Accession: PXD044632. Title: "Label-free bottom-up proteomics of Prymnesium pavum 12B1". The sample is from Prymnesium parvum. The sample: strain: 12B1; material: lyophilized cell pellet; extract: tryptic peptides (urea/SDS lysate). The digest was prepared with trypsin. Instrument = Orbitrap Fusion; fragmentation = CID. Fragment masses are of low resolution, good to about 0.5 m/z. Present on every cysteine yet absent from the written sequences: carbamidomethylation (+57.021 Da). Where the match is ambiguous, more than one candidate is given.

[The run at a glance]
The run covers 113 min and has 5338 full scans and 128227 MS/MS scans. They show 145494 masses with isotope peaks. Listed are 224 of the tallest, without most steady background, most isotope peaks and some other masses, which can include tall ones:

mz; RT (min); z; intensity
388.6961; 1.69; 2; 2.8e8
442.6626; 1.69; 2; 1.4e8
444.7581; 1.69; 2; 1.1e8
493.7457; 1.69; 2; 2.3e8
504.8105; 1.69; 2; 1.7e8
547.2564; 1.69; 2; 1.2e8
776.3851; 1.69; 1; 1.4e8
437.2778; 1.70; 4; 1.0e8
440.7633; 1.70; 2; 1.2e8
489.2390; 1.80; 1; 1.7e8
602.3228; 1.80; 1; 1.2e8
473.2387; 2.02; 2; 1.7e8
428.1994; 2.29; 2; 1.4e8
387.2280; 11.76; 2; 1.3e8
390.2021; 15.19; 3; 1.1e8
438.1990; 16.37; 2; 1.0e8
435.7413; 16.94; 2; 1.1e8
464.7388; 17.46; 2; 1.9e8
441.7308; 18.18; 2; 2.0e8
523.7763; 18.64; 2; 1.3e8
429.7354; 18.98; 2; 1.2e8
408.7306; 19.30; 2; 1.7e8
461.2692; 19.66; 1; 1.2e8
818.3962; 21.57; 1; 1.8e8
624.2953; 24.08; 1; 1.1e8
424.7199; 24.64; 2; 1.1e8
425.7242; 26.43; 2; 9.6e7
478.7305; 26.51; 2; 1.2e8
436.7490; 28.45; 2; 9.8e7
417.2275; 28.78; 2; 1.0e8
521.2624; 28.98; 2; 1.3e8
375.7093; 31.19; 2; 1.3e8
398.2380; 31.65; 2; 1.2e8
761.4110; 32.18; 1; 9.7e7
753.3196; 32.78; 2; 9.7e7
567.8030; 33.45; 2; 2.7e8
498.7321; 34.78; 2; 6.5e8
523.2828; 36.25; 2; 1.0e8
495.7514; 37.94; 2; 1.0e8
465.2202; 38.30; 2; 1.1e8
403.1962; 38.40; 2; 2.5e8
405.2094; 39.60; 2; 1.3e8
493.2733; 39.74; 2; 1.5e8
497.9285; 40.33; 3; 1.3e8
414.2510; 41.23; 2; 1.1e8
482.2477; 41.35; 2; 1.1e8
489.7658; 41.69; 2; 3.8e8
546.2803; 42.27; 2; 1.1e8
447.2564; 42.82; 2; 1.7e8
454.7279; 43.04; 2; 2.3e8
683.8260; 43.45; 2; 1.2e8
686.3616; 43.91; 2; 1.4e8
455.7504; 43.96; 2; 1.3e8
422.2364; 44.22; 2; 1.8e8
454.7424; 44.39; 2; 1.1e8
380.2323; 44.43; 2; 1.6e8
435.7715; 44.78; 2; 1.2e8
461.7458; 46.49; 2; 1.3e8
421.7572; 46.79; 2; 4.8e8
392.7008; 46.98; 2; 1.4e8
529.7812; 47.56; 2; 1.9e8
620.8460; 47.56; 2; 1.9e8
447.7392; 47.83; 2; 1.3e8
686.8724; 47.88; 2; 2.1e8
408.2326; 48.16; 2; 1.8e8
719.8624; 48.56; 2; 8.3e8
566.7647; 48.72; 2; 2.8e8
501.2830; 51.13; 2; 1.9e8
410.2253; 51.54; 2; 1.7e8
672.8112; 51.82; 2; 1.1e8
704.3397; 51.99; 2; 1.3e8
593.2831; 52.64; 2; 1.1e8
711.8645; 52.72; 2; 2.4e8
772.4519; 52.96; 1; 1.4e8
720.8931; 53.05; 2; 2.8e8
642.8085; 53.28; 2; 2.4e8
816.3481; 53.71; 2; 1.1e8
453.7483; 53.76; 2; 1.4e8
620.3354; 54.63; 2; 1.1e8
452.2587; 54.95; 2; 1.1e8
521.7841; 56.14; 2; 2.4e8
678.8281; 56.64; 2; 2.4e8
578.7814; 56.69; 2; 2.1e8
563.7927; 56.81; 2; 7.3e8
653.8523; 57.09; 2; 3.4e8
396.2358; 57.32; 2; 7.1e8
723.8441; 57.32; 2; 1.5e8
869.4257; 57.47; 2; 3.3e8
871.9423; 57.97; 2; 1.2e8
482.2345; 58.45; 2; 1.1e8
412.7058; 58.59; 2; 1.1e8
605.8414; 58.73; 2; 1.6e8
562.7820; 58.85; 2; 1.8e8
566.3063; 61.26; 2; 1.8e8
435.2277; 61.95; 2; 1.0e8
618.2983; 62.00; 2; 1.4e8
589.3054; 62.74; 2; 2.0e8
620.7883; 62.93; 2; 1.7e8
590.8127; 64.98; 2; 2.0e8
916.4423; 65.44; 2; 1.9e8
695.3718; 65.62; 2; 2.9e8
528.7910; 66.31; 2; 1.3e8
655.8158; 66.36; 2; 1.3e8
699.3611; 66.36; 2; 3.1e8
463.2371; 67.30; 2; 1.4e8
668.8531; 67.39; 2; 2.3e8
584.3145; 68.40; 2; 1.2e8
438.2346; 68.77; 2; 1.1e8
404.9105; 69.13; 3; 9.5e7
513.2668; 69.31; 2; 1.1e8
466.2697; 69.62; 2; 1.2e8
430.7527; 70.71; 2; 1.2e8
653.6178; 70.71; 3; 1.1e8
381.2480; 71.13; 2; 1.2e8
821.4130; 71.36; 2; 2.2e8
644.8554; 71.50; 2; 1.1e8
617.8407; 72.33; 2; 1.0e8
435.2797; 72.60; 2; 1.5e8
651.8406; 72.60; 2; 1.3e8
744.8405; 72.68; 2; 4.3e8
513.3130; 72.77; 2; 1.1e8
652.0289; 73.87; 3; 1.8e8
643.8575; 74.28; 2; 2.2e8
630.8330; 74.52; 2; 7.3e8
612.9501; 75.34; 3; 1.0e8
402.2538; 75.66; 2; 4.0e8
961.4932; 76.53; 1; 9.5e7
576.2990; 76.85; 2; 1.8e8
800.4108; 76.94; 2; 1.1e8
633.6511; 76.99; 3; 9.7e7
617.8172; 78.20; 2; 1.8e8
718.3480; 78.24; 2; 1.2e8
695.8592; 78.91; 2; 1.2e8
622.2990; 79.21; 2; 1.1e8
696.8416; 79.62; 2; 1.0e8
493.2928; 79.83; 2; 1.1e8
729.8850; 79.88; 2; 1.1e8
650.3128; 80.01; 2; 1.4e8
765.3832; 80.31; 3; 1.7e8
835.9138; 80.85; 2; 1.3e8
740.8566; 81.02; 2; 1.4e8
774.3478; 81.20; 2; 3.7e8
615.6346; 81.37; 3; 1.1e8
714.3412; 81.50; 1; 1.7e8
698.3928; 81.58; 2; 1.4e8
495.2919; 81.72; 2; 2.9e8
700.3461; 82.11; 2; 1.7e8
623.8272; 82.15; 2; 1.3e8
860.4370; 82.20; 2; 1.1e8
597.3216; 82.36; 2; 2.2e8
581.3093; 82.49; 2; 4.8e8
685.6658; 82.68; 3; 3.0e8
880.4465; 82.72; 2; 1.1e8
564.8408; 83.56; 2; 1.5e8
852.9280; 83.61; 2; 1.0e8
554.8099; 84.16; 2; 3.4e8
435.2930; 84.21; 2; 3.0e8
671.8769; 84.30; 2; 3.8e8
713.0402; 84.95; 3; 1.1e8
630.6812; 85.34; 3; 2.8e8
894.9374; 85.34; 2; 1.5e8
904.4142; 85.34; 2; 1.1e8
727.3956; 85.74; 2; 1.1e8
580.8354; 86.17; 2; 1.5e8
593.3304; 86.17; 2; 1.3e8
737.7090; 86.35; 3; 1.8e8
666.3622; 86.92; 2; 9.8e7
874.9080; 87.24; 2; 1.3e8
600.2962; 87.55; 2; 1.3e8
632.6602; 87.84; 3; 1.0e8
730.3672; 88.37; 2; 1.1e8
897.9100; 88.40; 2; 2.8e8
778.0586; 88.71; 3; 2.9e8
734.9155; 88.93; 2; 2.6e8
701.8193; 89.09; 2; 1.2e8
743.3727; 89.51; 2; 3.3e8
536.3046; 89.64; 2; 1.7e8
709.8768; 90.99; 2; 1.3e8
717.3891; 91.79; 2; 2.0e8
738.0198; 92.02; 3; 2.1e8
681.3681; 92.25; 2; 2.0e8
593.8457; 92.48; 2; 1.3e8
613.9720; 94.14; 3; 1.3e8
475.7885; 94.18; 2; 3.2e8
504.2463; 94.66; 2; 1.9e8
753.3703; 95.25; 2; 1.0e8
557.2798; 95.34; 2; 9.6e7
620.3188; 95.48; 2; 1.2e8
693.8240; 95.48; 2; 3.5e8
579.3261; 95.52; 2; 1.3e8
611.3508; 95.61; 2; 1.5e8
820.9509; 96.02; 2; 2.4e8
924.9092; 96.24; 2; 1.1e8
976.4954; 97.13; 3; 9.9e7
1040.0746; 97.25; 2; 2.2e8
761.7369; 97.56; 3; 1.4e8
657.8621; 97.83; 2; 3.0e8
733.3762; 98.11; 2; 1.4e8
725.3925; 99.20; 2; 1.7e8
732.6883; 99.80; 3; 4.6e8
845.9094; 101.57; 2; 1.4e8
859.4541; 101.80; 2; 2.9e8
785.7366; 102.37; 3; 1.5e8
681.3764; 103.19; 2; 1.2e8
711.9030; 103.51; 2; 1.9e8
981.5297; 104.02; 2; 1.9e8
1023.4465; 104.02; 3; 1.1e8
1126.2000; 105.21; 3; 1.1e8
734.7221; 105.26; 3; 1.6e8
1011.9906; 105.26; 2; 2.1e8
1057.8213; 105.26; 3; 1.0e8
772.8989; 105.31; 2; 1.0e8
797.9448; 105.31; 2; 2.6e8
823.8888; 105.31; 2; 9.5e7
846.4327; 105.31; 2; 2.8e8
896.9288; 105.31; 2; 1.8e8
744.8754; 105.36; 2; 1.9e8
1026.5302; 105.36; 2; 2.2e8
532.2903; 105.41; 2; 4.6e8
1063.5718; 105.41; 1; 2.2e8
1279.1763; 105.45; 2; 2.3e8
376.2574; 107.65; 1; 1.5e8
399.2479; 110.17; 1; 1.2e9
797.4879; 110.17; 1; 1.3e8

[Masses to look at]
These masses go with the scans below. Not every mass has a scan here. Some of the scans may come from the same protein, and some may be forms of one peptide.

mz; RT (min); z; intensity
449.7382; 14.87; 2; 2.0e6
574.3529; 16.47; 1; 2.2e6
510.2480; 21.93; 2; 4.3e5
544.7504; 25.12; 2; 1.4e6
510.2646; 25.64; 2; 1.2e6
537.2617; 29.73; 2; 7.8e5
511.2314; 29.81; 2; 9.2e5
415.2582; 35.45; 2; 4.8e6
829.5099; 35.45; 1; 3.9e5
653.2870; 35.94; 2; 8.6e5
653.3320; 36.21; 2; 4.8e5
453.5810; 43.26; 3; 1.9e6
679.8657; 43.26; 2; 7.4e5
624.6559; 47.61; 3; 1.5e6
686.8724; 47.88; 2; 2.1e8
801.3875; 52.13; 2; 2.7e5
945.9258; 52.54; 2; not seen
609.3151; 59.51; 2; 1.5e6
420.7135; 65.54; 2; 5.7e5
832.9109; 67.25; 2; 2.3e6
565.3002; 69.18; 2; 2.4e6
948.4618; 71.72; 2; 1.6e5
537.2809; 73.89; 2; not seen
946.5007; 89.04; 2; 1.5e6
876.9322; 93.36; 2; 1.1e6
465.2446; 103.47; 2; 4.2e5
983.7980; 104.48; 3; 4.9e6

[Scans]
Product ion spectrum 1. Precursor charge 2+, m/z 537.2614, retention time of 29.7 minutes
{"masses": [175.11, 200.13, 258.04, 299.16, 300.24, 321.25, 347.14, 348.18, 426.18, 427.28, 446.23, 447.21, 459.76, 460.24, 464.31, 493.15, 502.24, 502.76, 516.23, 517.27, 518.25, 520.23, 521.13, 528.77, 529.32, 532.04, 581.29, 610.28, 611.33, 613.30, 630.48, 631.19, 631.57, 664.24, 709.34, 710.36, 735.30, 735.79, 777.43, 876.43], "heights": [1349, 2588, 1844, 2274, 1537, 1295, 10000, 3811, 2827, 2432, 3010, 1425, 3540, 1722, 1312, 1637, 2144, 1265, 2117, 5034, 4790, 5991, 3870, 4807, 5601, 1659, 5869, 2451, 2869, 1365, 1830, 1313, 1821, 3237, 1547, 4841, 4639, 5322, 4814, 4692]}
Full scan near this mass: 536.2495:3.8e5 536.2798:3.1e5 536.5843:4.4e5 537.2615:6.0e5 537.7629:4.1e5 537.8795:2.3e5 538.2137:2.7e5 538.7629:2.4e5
Best match: EQGEIAVGDR (99%)
Identified fragments:
* 175.11 = y1
* 258.04 = b2
* 347.14 = y3
* 426.18 = b4-18
* 446.23 = y4
* 517.27 = y5
* 610.28 = b6-18
* 611.33 = b6-17
* 613.30 = y6-17
* 630.48 = y6
* 709.34 = b7-18

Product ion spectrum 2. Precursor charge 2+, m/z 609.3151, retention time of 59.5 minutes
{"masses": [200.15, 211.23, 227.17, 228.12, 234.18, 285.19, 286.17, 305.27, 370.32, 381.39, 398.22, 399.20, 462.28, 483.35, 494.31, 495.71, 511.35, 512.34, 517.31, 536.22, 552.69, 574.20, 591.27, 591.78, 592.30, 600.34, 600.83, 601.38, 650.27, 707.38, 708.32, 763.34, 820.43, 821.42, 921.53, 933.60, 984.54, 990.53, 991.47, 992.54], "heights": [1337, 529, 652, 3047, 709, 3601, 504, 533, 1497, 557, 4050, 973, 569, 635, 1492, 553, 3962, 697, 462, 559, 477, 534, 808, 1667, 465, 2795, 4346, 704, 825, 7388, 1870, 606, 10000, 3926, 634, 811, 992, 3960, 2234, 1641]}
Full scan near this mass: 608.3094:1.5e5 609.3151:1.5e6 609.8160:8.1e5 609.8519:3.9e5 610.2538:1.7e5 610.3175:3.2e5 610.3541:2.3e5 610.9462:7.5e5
Best match: NLGILGNCAASK (99%)
Identified fragments:
* 200.15 = a2
* 211.23 = b2-17
* 228.12 = b2
* 234.18 = y2
* 285.19 = b3
* 305.27 = y3
* 370.32 = a4
* 381.39 = b4-17
* 398.22 = b4
* 399.20 = b4 iso1
* 483.35 = a5
* 494.31 = b5-17
* 495.71 = y10^2+
* 511.35 = b5
* 512.34 = b5 iso1
* 536.22 = y5
* 600.34 = prec-18^2+
* 650.27 = y6
* 707.38 = y7
* 708.32 = y7 iso1
* 820.43 = y8
* 821.42 = y8 iso1
* 933.60 = y9
* 984.54 = b10
* 990.53 = y10
* 991.47 = y10 iso1

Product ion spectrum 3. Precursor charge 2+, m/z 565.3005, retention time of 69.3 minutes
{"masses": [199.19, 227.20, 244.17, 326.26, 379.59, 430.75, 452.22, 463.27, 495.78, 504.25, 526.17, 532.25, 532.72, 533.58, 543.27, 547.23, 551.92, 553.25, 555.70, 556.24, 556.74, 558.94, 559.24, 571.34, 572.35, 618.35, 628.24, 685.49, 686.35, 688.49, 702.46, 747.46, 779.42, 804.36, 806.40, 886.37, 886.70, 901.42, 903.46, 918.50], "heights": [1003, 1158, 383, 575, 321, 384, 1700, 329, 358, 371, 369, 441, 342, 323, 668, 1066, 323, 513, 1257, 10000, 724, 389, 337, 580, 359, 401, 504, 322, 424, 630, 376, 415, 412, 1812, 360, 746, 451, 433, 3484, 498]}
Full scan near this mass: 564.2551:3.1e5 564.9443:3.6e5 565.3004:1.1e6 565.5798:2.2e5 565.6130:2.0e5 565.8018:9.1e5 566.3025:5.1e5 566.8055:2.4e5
Best match: LIVGEEWQR (99%)
Identified fragments:
* 199.19 = a2
* 227.20 = b2
* 326.26 = b3
* 452.22 = y7^2+
* 556.24 = prec-18^2+
* 618.35 = y4
* 747.46 = y5
* 804.36 = y6
* 886.37 = y7-17
* 903.46 = y7

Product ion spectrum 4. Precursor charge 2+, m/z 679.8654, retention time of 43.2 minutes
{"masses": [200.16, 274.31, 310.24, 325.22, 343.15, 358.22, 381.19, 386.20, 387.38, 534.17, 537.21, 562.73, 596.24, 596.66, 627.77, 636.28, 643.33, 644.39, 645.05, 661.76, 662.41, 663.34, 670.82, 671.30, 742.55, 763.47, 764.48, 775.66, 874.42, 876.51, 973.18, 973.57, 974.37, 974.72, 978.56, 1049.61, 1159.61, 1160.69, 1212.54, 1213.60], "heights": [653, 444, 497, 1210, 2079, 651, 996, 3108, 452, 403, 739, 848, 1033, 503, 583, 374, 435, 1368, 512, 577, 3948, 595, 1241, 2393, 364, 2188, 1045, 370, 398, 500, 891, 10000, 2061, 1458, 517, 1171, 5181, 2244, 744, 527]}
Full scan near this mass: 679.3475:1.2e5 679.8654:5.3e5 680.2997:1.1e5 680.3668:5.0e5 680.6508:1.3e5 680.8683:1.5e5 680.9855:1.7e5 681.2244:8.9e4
Best match: AKGEPLPEGVAYK (99%)
Identified fragments:
* 200.16 = b2
* 310.24 = y2
* 358.22 = a4
* 381.19 = y3
* 386.20 = b4
* 387.38 = b4 iso1
* 537.21 = y5
* 596.24 = b6
* 644.39 = y12^2+
* 670.82 = prec-18^2+
* 763.47 = y7
* 764.48 = y7 iso1
* 876.51 = y8
* 973.57 = y9
* 978.56 = b10
* 1049.61 = b11
* 1159.61 = y11
* 1160.69 = y11 iso1
* 1212.54 = b12
* 1213.60 = b12 iso1

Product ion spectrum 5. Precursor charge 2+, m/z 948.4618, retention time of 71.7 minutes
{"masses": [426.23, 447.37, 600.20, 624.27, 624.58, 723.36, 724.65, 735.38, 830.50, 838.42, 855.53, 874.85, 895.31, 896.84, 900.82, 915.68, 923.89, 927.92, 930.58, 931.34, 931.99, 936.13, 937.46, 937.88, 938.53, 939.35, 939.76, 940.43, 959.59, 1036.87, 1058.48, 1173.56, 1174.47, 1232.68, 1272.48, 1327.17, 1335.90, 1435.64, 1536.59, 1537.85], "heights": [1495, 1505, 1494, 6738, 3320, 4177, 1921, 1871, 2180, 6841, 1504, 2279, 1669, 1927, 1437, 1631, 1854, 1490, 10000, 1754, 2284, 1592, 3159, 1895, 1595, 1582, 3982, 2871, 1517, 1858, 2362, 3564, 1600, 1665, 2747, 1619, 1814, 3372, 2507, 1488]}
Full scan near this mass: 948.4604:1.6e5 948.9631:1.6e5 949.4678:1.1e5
Best match: VPYSNGQNVVDVYSAQR (99%)
Identified fragments:
* 447.37 = b4
* 600.20 = b6-18
* 624.27 = y5
* 723.36 = y6
* 838.42 = y7
* 937.46 = y8
* 939.76 = prec-18^2+
* 940.43 = prec-17^2+
* 959.59 = b9
* 1058.48 = b10
* 1173.56 = b11
* 1174.47 = b11 iso1
* 1272.48 = b12
* 1435.64 = b13
* 1536.59 = y14

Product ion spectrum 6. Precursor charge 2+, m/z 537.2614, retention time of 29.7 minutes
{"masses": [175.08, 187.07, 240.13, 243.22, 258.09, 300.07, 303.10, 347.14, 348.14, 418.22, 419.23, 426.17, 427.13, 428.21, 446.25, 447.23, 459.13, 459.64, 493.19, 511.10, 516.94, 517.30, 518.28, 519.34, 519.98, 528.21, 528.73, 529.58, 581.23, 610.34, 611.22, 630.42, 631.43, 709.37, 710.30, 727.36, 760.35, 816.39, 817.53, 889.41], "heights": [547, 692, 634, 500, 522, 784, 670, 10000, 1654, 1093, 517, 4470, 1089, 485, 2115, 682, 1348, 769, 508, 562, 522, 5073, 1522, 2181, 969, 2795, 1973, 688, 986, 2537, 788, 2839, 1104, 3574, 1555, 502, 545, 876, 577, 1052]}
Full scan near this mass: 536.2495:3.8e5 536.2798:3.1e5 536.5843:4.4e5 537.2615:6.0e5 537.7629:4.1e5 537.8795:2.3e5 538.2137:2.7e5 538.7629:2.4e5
Same precursor as scan 1 and at about the same time. Shared peaks include that scan's b2, y1, y3, y4, y5 and y6.
Best match: EQGEIAVGDR (99%)
Identified fragments:
* 175.08 = y1
* 240.13 = b2-18
* 258.09 = b2
* 347.14 = y3
* 426.17 = b4-18
* 446.25 = y4
* 447.23 = y4 iso1
* 517.30 = y5
* 518.28 = y5 iso1
* 528.21 = prec-18^2+
* 610.34 = b6-18
* 630.42 = y6
* 631.43 = y6 iso1
* 709.37 = b7-18
* 727.36 = b7
* 816.39 = y8
* 817.53 = y8 iso1

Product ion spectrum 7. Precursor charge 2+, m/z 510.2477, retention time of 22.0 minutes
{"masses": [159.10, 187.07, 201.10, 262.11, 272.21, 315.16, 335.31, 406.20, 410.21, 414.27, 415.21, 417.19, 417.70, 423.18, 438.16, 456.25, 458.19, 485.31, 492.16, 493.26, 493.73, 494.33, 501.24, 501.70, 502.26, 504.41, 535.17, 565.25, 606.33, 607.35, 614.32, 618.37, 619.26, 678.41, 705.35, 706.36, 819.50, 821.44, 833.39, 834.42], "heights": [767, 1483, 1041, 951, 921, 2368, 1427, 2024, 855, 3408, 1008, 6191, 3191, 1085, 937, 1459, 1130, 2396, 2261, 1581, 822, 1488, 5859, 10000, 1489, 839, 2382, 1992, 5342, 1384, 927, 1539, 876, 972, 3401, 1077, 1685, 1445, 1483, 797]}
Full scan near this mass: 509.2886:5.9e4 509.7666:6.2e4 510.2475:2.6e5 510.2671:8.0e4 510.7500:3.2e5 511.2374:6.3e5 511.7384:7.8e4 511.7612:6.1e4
Best match: SVQVAEACR (99%)
Identified fragments:
* 159.10 = a2
* 187.07 = b2
* 315.16 = b3
* 335.31 = y2
* 406.20 = y3
* 414.27 = b4
* 415.21 = b4 iso1
* 417.19 = y7^2+
* 485.31 = b5
* 501.24 = prec-18^2+
* 535.17 = y4
* 606.33 = y5
* 607.35 = y5 iso1
* 614.32 = b6
* 705.35 = y6
* 706.36 = y6 iso1
* 833.39 = y7
* 834.42 = y7 iso1

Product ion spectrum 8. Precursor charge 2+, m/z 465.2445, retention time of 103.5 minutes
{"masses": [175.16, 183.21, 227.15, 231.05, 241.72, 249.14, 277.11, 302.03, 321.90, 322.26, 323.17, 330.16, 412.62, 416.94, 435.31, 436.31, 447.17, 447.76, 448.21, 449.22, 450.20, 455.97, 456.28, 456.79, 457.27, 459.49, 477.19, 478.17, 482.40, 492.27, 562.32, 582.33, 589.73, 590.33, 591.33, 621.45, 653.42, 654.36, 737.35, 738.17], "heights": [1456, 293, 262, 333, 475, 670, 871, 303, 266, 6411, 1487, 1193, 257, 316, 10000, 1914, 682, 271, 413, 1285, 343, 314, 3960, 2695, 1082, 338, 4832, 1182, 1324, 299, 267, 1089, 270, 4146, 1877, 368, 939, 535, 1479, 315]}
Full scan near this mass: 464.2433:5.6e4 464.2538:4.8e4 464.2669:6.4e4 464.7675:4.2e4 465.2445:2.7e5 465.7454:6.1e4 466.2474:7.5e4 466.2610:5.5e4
Best match: EFAFLFR (99%)
Identified fragments:
* 175.16 = y1
* 249.14 = a2
* 277.11 = b2
* 322.26 = y2
* 330.16 = b3-18
* 435.31 = y3
* 436.31 = y3 iso1
* 456.28 = prec-18^2+
* 477.19 = b4-18
* 478.17 = b4-18 iso1
* 582.33 = y4
* 590.33 = b5-18
* 591.33 = b5-18 iso1
* 653.42 = y5
* 737.35 = b6-18
* 738.17 = b6-18 iso1

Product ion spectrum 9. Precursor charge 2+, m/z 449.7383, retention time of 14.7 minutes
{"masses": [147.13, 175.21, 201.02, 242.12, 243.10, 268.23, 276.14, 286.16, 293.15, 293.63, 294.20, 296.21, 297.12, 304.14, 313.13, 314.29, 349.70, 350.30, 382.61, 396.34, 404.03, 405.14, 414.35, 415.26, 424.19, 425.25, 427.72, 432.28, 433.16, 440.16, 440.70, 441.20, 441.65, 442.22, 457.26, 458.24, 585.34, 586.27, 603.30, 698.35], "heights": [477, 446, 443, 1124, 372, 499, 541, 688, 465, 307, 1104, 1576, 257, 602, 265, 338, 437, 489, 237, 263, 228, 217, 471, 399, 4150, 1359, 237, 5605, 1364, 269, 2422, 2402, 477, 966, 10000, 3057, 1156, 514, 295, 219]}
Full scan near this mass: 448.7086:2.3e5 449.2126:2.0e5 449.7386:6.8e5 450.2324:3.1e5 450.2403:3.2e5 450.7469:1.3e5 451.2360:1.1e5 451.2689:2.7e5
Best match: AEQIPAGGR (75%)
Identified fragments:
* 175.21 = y1
* 201.02 = b2
* 349.70 = y7^2+
* 424.19 = b4-18
* 440.16 = y5-17
* 440.70 = prec-18^2+
* 457.26 = y5
* 458.24 = y5 iso1
* 698.35 = y7

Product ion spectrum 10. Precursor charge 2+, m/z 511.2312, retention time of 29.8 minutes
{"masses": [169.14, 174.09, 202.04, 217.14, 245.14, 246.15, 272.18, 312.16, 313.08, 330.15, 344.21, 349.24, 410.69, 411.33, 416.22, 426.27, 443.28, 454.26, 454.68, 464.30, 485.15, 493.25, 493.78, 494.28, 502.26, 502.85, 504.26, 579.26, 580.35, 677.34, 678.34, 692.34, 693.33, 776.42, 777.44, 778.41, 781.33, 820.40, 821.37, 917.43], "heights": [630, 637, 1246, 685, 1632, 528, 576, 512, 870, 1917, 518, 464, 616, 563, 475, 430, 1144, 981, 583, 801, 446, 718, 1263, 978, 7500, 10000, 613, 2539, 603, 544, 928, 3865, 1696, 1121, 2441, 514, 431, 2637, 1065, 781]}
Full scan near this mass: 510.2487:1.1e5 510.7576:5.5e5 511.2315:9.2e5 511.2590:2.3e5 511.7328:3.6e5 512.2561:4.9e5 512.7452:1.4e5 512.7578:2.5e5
Best match: NSQIDDAMK (99%)
Identified fragments:
* 174.09 = a2
* 202.04 = b2
* 312.16 = b3-18
* 313.08 = b3-17
* 330.15 = b3
* 349.24 = y3
* 410.69 = y7^2+
* 426.27 = b4-17
* 443.28 = b4
* 454.26 = y8^2+
* 464.30 = y4
* 502.26 = prec-18^2+
* 579.26 = y5
* 580.35 = y5 iso1
* 692.34 = y6
* 693.33 = y6 iso1
* 820.40 = y7
* 821.37 = y7 iso1

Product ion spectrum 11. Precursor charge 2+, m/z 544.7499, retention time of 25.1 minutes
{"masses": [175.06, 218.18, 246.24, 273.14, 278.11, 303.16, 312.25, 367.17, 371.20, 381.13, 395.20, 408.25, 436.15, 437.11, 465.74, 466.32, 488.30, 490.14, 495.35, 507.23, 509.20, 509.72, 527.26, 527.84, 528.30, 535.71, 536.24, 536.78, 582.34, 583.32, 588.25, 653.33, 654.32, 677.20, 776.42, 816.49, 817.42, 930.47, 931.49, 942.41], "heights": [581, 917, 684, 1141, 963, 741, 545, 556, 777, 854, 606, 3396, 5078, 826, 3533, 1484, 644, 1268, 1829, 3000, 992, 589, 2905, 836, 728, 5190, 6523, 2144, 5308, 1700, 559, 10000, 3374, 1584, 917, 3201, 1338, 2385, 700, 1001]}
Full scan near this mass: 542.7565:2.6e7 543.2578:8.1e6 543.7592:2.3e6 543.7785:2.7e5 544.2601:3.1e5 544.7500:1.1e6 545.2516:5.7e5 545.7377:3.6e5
Best match: ASNYASNYAK (99%)
Identified fragments:
* 218.18 = y2
* 273.14 = b3
* 381.13 = y3
* 408.25 = a4
* 436.15 = b4
* 437.11 = b4 iso1
* 465.74 = y8^2+
* 490.14 = b5-17
* 495.35 = y4
* 507.23 = b5
* 509.20 = y9^2+
* 536.24 = prec-18^2+
* 582.34 = y5
* 583.32 = y5 iso1
* 653.33 = y6
* 654.32 = y6 iso1
* 816.49 = y7
* 817.42 = y7 iso1
* 930.47 = y8
* 931.49 = y8 iso1
* 942.41 = b9

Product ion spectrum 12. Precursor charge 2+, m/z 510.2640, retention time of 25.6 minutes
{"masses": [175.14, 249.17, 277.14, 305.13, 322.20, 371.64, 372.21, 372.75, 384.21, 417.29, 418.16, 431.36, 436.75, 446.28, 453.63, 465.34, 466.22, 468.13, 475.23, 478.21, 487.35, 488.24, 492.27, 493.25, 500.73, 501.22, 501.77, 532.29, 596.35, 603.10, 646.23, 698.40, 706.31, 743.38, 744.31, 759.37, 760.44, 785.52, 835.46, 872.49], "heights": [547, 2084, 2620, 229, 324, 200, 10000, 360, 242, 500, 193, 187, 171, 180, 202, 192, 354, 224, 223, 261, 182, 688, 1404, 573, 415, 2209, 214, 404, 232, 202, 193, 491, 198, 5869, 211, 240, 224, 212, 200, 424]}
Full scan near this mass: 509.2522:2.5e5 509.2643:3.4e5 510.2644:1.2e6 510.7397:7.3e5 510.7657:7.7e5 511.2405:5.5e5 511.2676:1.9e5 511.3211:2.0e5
Best match: IYPSAAGNAR (99%)
Identified fragments:
* 175.14 = y1
* 249.17 = a2
* 277.14 = b2
* 372.21 = y8^2+
* 417.29 = y4
* 418.16 = y4 iso1
* 488.24 = y5
* 501.22 = prec-18^2+
* 532.29 = b5
* 743.38 = y8
* 744.31 = y8 iso1

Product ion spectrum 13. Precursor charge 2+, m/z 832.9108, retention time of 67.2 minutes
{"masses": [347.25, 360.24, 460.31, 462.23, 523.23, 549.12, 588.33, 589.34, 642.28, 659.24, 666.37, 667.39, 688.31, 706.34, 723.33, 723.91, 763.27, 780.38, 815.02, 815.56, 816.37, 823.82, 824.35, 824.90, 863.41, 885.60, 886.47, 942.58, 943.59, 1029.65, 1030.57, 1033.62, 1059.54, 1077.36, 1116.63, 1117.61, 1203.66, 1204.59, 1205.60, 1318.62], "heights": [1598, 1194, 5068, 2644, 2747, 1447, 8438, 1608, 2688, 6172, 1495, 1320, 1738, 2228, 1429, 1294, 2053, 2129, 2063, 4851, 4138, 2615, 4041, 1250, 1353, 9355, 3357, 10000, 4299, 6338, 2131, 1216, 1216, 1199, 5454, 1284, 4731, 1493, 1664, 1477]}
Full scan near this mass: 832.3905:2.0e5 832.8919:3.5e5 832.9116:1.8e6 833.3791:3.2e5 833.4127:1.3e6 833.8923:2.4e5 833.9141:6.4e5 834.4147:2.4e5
Best match: FANESSSGPSLQLTAR (99%)
Identified fragments:
* 347.25 = y3
* 460.31 = y4
* 462.23 = b4
* 549.12 = b5
* 588.33 = y5
* 589.34 = y5 iso1
* 706.34 = b7-17
* 723.33 = b7
* 723.91 = y14^2+
* 763.27 = b8-17
* 780.38 = b8
* 824.35 = prec-18^2+
* 885.60 = y8
* 886.47 = y8 iso1
* 942.58 = y9
* 943.59 = y9 iso1
* 1029.65 = y10
* 1030.57 = y10 iso1
* 1059.54 = b11-18
* 1116.63 = y11
* 1117.61 = y11 iso1
* 1203.66 = y12
* 1204.59 = y12 iso1
* 1205.60 = b12
* 1318.62 = b13

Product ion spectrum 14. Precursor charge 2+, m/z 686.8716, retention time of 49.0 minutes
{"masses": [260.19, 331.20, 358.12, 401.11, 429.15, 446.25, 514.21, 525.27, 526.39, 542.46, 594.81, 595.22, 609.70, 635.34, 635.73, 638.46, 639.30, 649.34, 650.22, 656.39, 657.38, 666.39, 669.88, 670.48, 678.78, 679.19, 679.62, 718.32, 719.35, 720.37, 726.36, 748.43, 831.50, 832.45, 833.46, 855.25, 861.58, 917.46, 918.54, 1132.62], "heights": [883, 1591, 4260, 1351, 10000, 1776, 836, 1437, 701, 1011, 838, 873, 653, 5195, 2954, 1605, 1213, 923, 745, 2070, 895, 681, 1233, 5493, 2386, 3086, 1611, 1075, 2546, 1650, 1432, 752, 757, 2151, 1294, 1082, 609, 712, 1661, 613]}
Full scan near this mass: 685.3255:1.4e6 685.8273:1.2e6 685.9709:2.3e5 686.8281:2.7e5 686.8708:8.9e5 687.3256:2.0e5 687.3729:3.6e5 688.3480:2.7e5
Best match: none found

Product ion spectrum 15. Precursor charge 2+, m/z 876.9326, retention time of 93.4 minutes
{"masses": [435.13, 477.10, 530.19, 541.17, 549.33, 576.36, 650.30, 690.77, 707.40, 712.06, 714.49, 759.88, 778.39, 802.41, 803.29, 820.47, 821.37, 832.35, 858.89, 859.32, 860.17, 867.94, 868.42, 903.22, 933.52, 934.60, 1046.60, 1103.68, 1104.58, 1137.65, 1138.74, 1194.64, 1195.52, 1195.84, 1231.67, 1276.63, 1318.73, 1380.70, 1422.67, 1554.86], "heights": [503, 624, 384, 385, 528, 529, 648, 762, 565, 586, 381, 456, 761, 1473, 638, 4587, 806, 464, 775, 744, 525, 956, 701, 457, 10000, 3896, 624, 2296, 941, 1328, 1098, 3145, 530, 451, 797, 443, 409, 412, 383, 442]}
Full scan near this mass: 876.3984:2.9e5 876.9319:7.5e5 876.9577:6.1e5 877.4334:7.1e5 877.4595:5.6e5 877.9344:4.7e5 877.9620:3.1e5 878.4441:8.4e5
Best match: AYAESQGLPMAMTAALK (90%)
Identified fragments:
* 435.13 = b4
* 650.30 = b6
* 707.40 = b7
* 759.88 = y15^2+
* 802.41 = b8-18
* 820.47 = b8
* 821.37 = b8 iso1
* 867.94 = prec-18^2+
* 933.52 = y9
* 934.60 = y9 iso1
* 1046.60 = y10
* 1103.68 = y11
* 1104.58 = y11 iso1
* 1231.67 = y12
* 1318.73 = y13
* 1422.67 = b14

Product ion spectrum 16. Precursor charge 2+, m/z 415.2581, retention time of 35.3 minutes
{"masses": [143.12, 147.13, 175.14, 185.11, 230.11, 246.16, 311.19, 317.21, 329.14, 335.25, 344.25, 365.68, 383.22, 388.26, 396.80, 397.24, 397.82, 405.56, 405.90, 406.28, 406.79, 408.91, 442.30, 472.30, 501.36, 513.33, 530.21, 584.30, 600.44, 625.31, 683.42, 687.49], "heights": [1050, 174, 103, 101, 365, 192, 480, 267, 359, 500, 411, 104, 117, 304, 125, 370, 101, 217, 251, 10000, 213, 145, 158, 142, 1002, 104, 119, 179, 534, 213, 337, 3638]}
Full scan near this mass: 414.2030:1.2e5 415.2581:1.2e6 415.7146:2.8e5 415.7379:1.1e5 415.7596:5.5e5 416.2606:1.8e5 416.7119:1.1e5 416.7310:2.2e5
Best match: AASVIAAVK (99%)
Identified fragments:
* 143.12 = b2
* 147.13 = y1
* 230.11 = b3
* 246.16 = y2
* 311.19 = b4-18
* 317.21 = y3
* 329.14 = b4
* 335.25 = y7-18^2+
* 344.25 = y7^2+
* 388.26 = y4
* 406.28 = prec-18^2+
* 442.30 = b5
* 501.36 = y5
* 513.33 = b6
* 600.44 = y6
* 683.42 = b8
* 687.49 = y7

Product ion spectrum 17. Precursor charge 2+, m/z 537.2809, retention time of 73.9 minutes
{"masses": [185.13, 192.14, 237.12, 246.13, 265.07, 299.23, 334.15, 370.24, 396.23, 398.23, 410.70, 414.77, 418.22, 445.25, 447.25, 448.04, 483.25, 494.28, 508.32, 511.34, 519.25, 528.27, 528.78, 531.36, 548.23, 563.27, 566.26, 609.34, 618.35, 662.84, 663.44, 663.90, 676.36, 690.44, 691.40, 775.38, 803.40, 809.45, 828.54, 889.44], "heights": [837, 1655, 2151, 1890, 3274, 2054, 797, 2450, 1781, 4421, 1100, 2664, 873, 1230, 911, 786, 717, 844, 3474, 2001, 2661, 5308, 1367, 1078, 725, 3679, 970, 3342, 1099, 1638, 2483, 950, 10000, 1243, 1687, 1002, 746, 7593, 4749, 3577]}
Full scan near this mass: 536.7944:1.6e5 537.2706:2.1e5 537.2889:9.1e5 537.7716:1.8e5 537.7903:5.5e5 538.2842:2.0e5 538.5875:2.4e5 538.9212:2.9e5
Best match: YTSLTGYLR (90%)
Identified fragments:
* 237.12 = a2
* 265.07 = b2
* 334.15 = b3-18
* 447.25 = b4-18
* 508.32 = y4
* 528.27 = prec-18^2+
* 548.23 = b5-18
* 566.26 = b5
* 609.34 = y5
* 809.45 = y7

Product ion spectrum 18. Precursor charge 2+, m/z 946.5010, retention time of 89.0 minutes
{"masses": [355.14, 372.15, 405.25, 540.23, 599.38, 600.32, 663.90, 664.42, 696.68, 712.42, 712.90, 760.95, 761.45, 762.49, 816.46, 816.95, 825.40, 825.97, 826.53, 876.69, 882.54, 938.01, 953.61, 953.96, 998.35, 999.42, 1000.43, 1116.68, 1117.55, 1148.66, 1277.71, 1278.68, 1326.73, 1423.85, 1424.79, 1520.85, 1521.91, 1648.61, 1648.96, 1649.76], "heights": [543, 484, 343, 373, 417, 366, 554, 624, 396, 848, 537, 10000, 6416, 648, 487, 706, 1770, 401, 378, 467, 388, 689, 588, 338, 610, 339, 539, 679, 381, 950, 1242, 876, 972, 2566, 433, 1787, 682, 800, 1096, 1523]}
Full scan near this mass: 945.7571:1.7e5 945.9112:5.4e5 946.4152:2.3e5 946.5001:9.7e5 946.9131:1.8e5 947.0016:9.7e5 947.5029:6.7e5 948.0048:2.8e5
Best match: (+42.01)-AEEPPPLYKPELIEPK (99%)
Identified fragments:
* 372.15 = b3
* 599.38 = y5
* 663.90 = y11^2+
* 712.42 = y12^2+
* 760.95 = y13^2+
* 825.40 = y7
* 953.61 = y8
* 1116.68 = y9
* 1117.55 = y9 iso1
* 1326.73 = y11
* 1423.85 = y12
* 1424.79 = y12 iso1
* 1520.85 = y13
* 1521.91 = y13 iso1
* 1648.96 = b14
* 1649.76 = y14

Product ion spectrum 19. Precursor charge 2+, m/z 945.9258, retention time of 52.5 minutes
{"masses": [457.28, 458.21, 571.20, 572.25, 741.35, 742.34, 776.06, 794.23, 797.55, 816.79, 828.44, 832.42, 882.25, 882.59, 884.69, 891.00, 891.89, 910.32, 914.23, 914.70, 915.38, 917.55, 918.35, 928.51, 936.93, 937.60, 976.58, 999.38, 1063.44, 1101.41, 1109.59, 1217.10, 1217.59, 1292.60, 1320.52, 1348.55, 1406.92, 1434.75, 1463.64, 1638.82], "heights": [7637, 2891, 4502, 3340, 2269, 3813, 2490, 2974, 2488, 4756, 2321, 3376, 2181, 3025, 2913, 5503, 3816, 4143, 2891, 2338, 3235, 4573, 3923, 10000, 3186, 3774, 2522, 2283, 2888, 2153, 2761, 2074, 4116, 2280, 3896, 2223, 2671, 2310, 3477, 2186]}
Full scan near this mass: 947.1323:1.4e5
Best match: AAAGASGGMGGGMSSGINPNAR (90%)
Identified fragments:
* 457.28 = y4
* 571.20 = y5
* 741.35 = y7
* 828.44 = y8
* 910.32 = y21^2+
* 915.38 = y9
* 936.93 = prec-18^2+
* 976.58 = b13
* 1063.44 = b14
* 1217.59 = y13
* 1292.60 = a17
* 1320.52 = b17
* 1348.55 = y14
* 1434.75 = b18

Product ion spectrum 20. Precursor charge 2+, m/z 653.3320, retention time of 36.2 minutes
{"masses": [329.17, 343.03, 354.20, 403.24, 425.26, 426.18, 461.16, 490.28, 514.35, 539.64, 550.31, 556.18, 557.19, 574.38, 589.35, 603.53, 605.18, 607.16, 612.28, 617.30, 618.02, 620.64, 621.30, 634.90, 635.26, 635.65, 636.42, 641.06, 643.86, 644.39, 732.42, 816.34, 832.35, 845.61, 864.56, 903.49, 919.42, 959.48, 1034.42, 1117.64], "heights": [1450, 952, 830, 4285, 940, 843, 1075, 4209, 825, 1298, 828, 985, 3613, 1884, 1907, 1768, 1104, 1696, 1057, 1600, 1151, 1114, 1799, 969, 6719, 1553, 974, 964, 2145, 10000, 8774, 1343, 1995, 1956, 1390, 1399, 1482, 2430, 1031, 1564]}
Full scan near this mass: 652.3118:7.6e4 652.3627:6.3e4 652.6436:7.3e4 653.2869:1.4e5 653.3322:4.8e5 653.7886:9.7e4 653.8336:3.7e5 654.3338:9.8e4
Best match: TSSANIELSGAQK (99%)
Identified fragments:
* 329.17 = b4-18 or y3-17
* 403.24 = y4
* 461.16 = b5
* 490.28 = y5
* 574.38 = b6
* 603.53 = y6
* 644.39 = prec-18^2+
* 732.42 = y7
* 816.34 = b8
* 845.61 = y8
* 903.49 = b9
* 959.48 = y9
* 1117.64 = y11

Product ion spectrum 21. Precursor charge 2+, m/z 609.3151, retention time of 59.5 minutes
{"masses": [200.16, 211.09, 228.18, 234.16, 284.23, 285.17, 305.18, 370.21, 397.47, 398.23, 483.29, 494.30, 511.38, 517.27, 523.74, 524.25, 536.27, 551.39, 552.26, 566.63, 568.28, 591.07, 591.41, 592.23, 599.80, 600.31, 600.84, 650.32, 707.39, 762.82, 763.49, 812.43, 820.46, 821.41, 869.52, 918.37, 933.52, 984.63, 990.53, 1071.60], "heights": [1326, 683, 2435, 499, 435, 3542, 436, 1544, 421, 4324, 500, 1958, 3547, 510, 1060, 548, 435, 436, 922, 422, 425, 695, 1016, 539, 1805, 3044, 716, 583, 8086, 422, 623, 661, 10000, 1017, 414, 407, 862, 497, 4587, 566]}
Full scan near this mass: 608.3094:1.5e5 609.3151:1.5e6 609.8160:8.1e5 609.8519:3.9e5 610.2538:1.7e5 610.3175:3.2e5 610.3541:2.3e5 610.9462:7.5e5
Same precursor as scan 2 and at about the same time. Recurring here: that scan's y2, y3, y5, y6, y7, y8, y9 and y10.
Best match: NLGILGNCAASK (99%)
Identified fragments:
* 200.16 = a2
* 211.09 = b2-17
* 228.18 = b2
* 234.16 = y2
* 285.17 = b3
* 305.18 = y3
* 370.21 = a4
* 398.23 = b4
* 483.29 = a5
* 494.30 = b5-17
* 511.38 = b5
* 536.27 = y5
* 551.39 = b6-17
* 552.26 = y11^2+
* 568.28 = b6
* 600.31 = prec-18^2+
* 650.32 = y6
* 707.39 = y7
* 820.46 = y8
* 821.41 = y8 iso1
* 933.52 = y9
* 984.63 = b10
* 990.53 = y10
* 1071.60 = b11

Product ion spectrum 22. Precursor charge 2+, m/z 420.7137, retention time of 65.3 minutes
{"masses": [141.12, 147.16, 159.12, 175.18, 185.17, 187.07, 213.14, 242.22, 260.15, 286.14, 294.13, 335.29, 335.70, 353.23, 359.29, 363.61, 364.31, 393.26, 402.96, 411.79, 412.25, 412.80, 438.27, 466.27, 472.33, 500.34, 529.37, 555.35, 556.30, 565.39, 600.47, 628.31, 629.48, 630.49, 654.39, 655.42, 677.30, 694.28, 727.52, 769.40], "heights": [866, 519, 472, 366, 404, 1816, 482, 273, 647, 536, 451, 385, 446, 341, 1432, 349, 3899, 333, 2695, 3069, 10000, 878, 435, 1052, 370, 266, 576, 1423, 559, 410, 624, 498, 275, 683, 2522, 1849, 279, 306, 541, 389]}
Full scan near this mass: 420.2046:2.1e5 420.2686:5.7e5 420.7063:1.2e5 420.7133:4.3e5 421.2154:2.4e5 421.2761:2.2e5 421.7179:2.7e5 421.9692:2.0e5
Best match: ADVNFFK (99%)
Identified fragments:
* 147.16 = y1
* 159.12 = a2
* 187.07 = b2
* 286.14 = b3
* 294.13 = y2
* 411.79 = prec-18^2+
* 529.37 = b5-18
* 555.35 = y4
* 556.30 = y4 iso1
* 654.39 = y5
* 677.30 = b6-17
* 694.28 = b6
* 769.40 = y6

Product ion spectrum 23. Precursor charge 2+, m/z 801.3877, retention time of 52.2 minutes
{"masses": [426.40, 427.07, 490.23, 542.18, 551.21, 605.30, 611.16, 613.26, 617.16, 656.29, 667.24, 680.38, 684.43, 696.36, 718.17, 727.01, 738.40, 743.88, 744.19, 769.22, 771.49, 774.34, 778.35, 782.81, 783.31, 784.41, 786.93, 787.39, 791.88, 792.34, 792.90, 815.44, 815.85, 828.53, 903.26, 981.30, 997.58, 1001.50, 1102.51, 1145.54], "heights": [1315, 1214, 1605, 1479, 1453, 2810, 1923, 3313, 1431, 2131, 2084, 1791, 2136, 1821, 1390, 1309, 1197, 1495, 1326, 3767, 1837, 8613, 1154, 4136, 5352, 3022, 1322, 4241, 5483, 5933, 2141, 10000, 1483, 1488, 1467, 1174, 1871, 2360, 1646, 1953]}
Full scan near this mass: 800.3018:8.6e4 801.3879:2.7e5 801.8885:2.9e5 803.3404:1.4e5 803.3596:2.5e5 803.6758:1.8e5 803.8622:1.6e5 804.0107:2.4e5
Best match: AVISETGEPLDNNSR (90%)
Identified fragments:
* 490.23 = y4
* 605.30 = y5
* 787.39 = b8
* 792.34 = prec-18^2+
* 815.44 = y7
* 997.58 = b10
* 1001.50 = y9
* 1102.51 = y10

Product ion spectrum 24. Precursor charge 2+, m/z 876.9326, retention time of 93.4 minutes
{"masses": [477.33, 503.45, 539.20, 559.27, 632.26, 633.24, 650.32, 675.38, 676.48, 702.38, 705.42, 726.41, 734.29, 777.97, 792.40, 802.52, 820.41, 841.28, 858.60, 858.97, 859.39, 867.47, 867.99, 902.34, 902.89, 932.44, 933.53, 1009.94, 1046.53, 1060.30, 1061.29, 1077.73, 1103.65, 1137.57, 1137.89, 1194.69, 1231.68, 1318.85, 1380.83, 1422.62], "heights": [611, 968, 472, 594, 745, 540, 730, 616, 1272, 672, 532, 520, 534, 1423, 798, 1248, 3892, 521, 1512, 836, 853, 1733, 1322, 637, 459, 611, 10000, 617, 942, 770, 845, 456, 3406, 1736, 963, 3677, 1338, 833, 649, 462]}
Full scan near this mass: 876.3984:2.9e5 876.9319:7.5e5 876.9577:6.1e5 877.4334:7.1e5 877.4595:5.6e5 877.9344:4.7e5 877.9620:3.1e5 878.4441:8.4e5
The same precursor as scan 15 and at about the same time. Recurring here: scan 15's b6, b8, b14, y9, y10, y11, y12 and y13.
Best match: AYAESQGLPMAMTAALK (99%)
Identified fragments:
* 503.45 = y5
* 632.26 = b6-18
* 650.32 = b6
* 705.42 = y7
* 792.40 = a8
* 802.52 = b8-18
* 820.41 = b8
* 867.99 = prec-18^2+
* 933.53 = y9
* 1046.53 = y10
* 1103.65 = y11
* 1231.68 = y12
* 1318.85 = y13
* 1422.62 = b14

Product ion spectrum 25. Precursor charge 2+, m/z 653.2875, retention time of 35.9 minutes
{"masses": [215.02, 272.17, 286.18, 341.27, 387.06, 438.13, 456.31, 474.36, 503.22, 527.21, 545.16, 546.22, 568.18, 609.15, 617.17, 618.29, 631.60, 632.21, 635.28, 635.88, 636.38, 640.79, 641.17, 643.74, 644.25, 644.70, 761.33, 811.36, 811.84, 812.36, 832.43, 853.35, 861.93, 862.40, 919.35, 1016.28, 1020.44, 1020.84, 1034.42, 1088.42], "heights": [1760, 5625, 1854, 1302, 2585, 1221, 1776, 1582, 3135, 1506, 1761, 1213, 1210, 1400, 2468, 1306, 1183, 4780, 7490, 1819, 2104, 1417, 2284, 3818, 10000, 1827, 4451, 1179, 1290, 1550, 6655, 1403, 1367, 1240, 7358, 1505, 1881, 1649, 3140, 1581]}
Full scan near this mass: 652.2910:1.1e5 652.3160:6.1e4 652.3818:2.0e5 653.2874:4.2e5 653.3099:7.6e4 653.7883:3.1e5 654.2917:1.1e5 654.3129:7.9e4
Best match: VDATSAEECAPR (99%)
Identified fragments:
* 215.02 = b2
* 272.17 = y2
* 286.18 = b3
* 387.06 = b4
* 456.31 = b5-18
* 474.36 = b5
* 503.22 = y4
* 527.21 = b6-18
* 545.16 = b6
* 632.21 = y5
* 644.25 = prec-18^2+
* 761.33 = y6
* 832.43 = y7
* 919.35 = y8
* 1016.28 = b10-18
* 1020.44 = y9
* 1034.42 = b10

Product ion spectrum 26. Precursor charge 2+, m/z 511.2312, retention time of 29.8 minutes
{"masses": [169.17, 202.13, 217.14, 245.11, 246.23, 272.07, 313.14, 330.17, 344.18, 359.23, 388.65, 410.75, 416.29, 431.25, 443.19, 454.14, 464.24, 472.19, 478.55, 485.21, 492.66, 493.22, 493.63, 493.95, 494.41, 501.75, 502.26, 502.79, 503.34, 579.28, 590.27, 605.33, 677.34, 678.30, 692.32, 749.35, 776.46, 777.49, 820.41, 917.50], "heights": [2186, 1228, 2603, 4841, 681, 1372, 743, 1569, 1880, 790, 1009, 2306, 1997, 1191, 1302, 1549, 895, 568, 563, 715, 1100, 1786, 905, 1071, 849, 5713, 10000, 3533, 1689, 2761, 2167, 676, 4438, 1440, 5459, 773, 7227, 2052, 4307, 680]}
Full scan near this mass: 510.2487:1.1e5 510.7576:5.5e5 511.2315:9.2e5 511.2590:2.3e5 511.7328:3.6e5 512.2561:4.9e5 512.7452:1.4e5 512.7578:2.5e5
The same precursor as scan 10 and at about the same time. The peaks in common include scan 10's b3, b4, y4, y5, y6, y7, y7^2+ and y8^2+.
Best match: NSQIDDAMK (99%)
Identified fragments:
* 202.13 = b2
* 313.14 = b3-17
* 330.17 = b3
* 410.75 = y7^2+
* 443.19 = b4
* 454.14 = y8^2+
* 464.24 = y4
* 502.26 = prec-18^2+
* 579.28 = y5
* 692.32 = y6
* 820.41 = y7

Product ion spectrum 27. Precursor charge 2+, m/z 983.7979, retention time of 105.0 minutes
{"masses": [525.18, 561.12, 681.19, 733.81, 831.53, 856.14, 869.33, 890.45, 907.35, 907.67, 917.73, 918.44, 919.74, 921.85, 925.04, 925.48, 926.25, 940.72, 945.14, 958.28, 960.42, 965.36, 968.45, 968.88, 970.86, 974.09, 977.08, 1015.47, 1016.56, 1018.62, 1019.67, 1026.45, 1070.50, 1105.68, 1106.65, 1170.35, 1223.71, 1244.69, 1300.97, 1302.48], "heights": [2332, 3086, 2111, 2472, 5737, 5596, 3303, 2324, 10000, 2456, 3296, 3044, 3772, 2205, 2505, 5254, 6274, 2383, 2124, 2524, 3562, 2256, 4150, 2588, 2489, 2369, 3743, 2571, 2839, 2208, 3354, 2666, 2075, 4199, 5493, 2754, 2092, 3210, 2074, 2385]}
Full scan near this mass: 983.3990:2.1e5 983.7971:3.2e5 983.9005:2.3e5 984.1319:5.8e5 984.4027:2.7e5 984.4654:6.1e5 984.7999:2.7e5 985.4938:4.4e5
Best match: unassigned

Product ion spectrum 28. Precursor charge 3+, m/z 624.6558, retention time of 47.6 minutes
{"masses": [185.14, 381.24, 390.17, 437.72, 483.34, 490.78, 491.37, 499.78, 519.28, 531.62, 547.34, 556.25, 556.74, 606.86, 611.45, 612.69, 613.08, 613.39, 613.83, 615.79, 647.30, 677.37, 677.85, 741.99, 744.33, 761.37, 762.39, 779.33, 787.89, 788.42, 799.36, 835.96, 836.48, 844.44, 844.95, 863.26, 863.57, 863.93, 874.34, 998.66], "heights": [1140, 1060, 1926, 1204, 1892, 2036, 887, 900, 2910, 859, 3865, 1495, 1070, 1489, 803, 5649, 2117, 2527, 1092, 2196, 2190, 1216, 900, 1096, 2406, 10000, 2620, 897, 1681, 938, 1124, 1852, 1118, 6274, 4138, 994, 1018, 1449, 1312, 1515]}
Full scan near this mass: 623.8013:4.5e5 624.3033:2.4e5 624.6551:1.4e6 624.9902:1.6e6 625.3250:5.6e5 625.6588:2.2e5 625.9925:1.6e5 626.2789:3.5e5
Best match: ALLGKPTESTLNQEDQK (99%)
Identified fragments:
* 185.14 = b2
* 381.24 = y6^2+
* 390.17 = y3
* 437.72 = y7^2+
* 483.34 = b5
* 490.78 = b10-18^2+
* 499.78 = b10^2+
* 519.28 = y4
* 531.62 = y9^2+
* 547.34 = b11-18^2+
* 556.25 = b11^2+
* 613.39 = b12^2+
* 647.30 = y5
* 677.37 = b13^2+
* 741.99 = b14^2+
* 744.33 = y6-17
* 761.37 = y6
* 762.39 = y6 iso1
* 787.89 = y14^2+
* 799.36 = b15^2+
* 844.44 = y15^2+
* 863.93 = b16^2+
* 874.34 = y7
* 998.66 = b10

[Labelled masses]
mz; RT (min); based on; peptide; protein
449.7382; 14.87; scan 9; AEQIPAGGR (uncertain); -
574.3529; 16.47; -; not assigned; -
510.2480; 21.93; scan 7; SVQVAEACR; Isochorismatase-like domain-containing protein (A0AB34JTU9)
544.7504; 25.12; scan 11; ASNYASNYAK; PH domain-containing protein (A0AB34JZF2)
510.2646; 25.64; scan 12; IYPSAAGNAR; PH domain-containing protein (A0AB34JZF2)
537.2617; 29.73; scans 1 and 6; EQGEIAVGDR; PH domain-containing protein (A0AB34JZF2)
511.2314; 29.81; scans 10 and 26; NSQIDDAMK; Uncharacterized protein (A0AB34JMU9)
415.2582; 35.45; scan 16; AASVIAAVK; Malate dehydrogenase (A0AB34JRL4)
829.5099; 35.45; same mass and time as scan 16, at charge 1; AASVIAAVK; Malate dehydrogenase (A0AB34JRL4)
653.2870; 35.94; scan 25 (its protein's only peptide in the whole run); VDATSAEECAPR; Peroxidase (A0AB34J5Q8) (rests on one peptide)
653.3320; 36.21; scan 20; TSSANIELSGAQK; Immune mapped protein 2 N-terminal domain-containing protein (A0AB34JUJ7)
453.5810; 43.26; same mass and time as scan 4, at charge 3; AKGEPLPEGVAYK; Malate dehydrogenase (A0AB34JRL4)
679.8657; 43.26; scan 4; AKGEPLPEGVAYK; Malate dehydrogenase (A0AB34JRL4)
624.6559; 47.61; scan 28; ALLGKPTESTLNQEDQK; Uncharacterized protein (A0AB34JMU9)
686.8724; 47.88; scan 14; not assigned; -
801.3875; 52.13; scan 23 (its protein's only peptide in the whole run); AVISETGEPLDNNSR; HECT domain-containing protein (A0AB34K0S1) (rests on one peptide)
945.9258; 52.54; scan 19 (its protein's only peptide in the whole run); AAAGASGGMGGGMSSGINPNAR; Uncharacterized protein (A0AB34IBV4) (rests on one peptide)
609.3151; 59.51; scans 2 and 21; NLGILGNCAASK; Isochorismatase-like domain-containing protein (A0AB34JTU9)
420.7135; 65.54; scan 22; ADVNFFK; Immune mapped protein 2 N-terminal domain-containing protein (A0AB34JUJ7)
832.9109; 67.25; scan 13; FANESSSGPSLQLTAR; Uncharacterized protein (A0AB34JMU9)
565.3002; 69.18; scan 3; LIVGEEWQR; Uncharacterized protein (A0AB34JMU9)
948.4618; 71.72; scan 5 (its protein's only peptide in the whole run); VPYSNGQNVVDVYSAQR; non-specific serine/threonine protein kinase (A0AB34K2B5) (rests on one peptide)
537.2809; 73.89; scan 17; YTSLTGYLR; PH domain-containing protein (A0AB34JZF2)
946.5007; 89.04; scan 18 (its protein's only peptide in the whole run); (+42.01)-AEEPPPLYKPELIEPK; HIG1 domain-containing protein (A0AB34KAZ7) (rests on one peptide)
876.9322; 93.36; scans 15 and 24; AYAESQGLPMAMTAALK; Isochorismatase-like domain-containing protein (A0AB34JTU9)
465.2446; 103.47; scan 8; EFAFLFR; PH domain-containing protein (A0AB34JZF2)
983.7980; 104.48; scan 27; not assigned; -

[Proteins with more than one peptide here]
- Scans 1, 6, 8, 11, 12 and 17: 5 peptides of PH domain-containing protein (AB1Y20_015106, A0AB34JZF2). These scans cover residues 52-61, 108-117, 212-220, 413-419 and 488-497 of its 745 residues.
- Scans 2, 7, 15, 21 and 24: 3 peptides of Isochorismatase-like domain-containing protein (AB1Y20_019967, A0AB34JTU9). These scans cover residues 7-23, 106-114 and 138-149 of its 263 residues.
- Scans 3, 10, 13, 26 and 28: 4 peptides of Uncharacterized protein (AB1Y20_017509, A0AB34JMU9). These scans cover residues 216-224, 488-503, 841-849 and 854-870 of its 969 residues.
- Scans 4 and 16: 2 peptides of Malate dehydrogenase (AB1Y20_018325, A0AB34JRL4). These scans cover residues 214-226 and 305-313 of its 359 residues.
- Scans 20 and 22: 2 peptides of Immune mapped protein 2 N-terminal domain-containing protein (AB1Y20_010542, A0AB34JUJ7). These scans cover residues 193-199 and 224-236 of its 251 residues.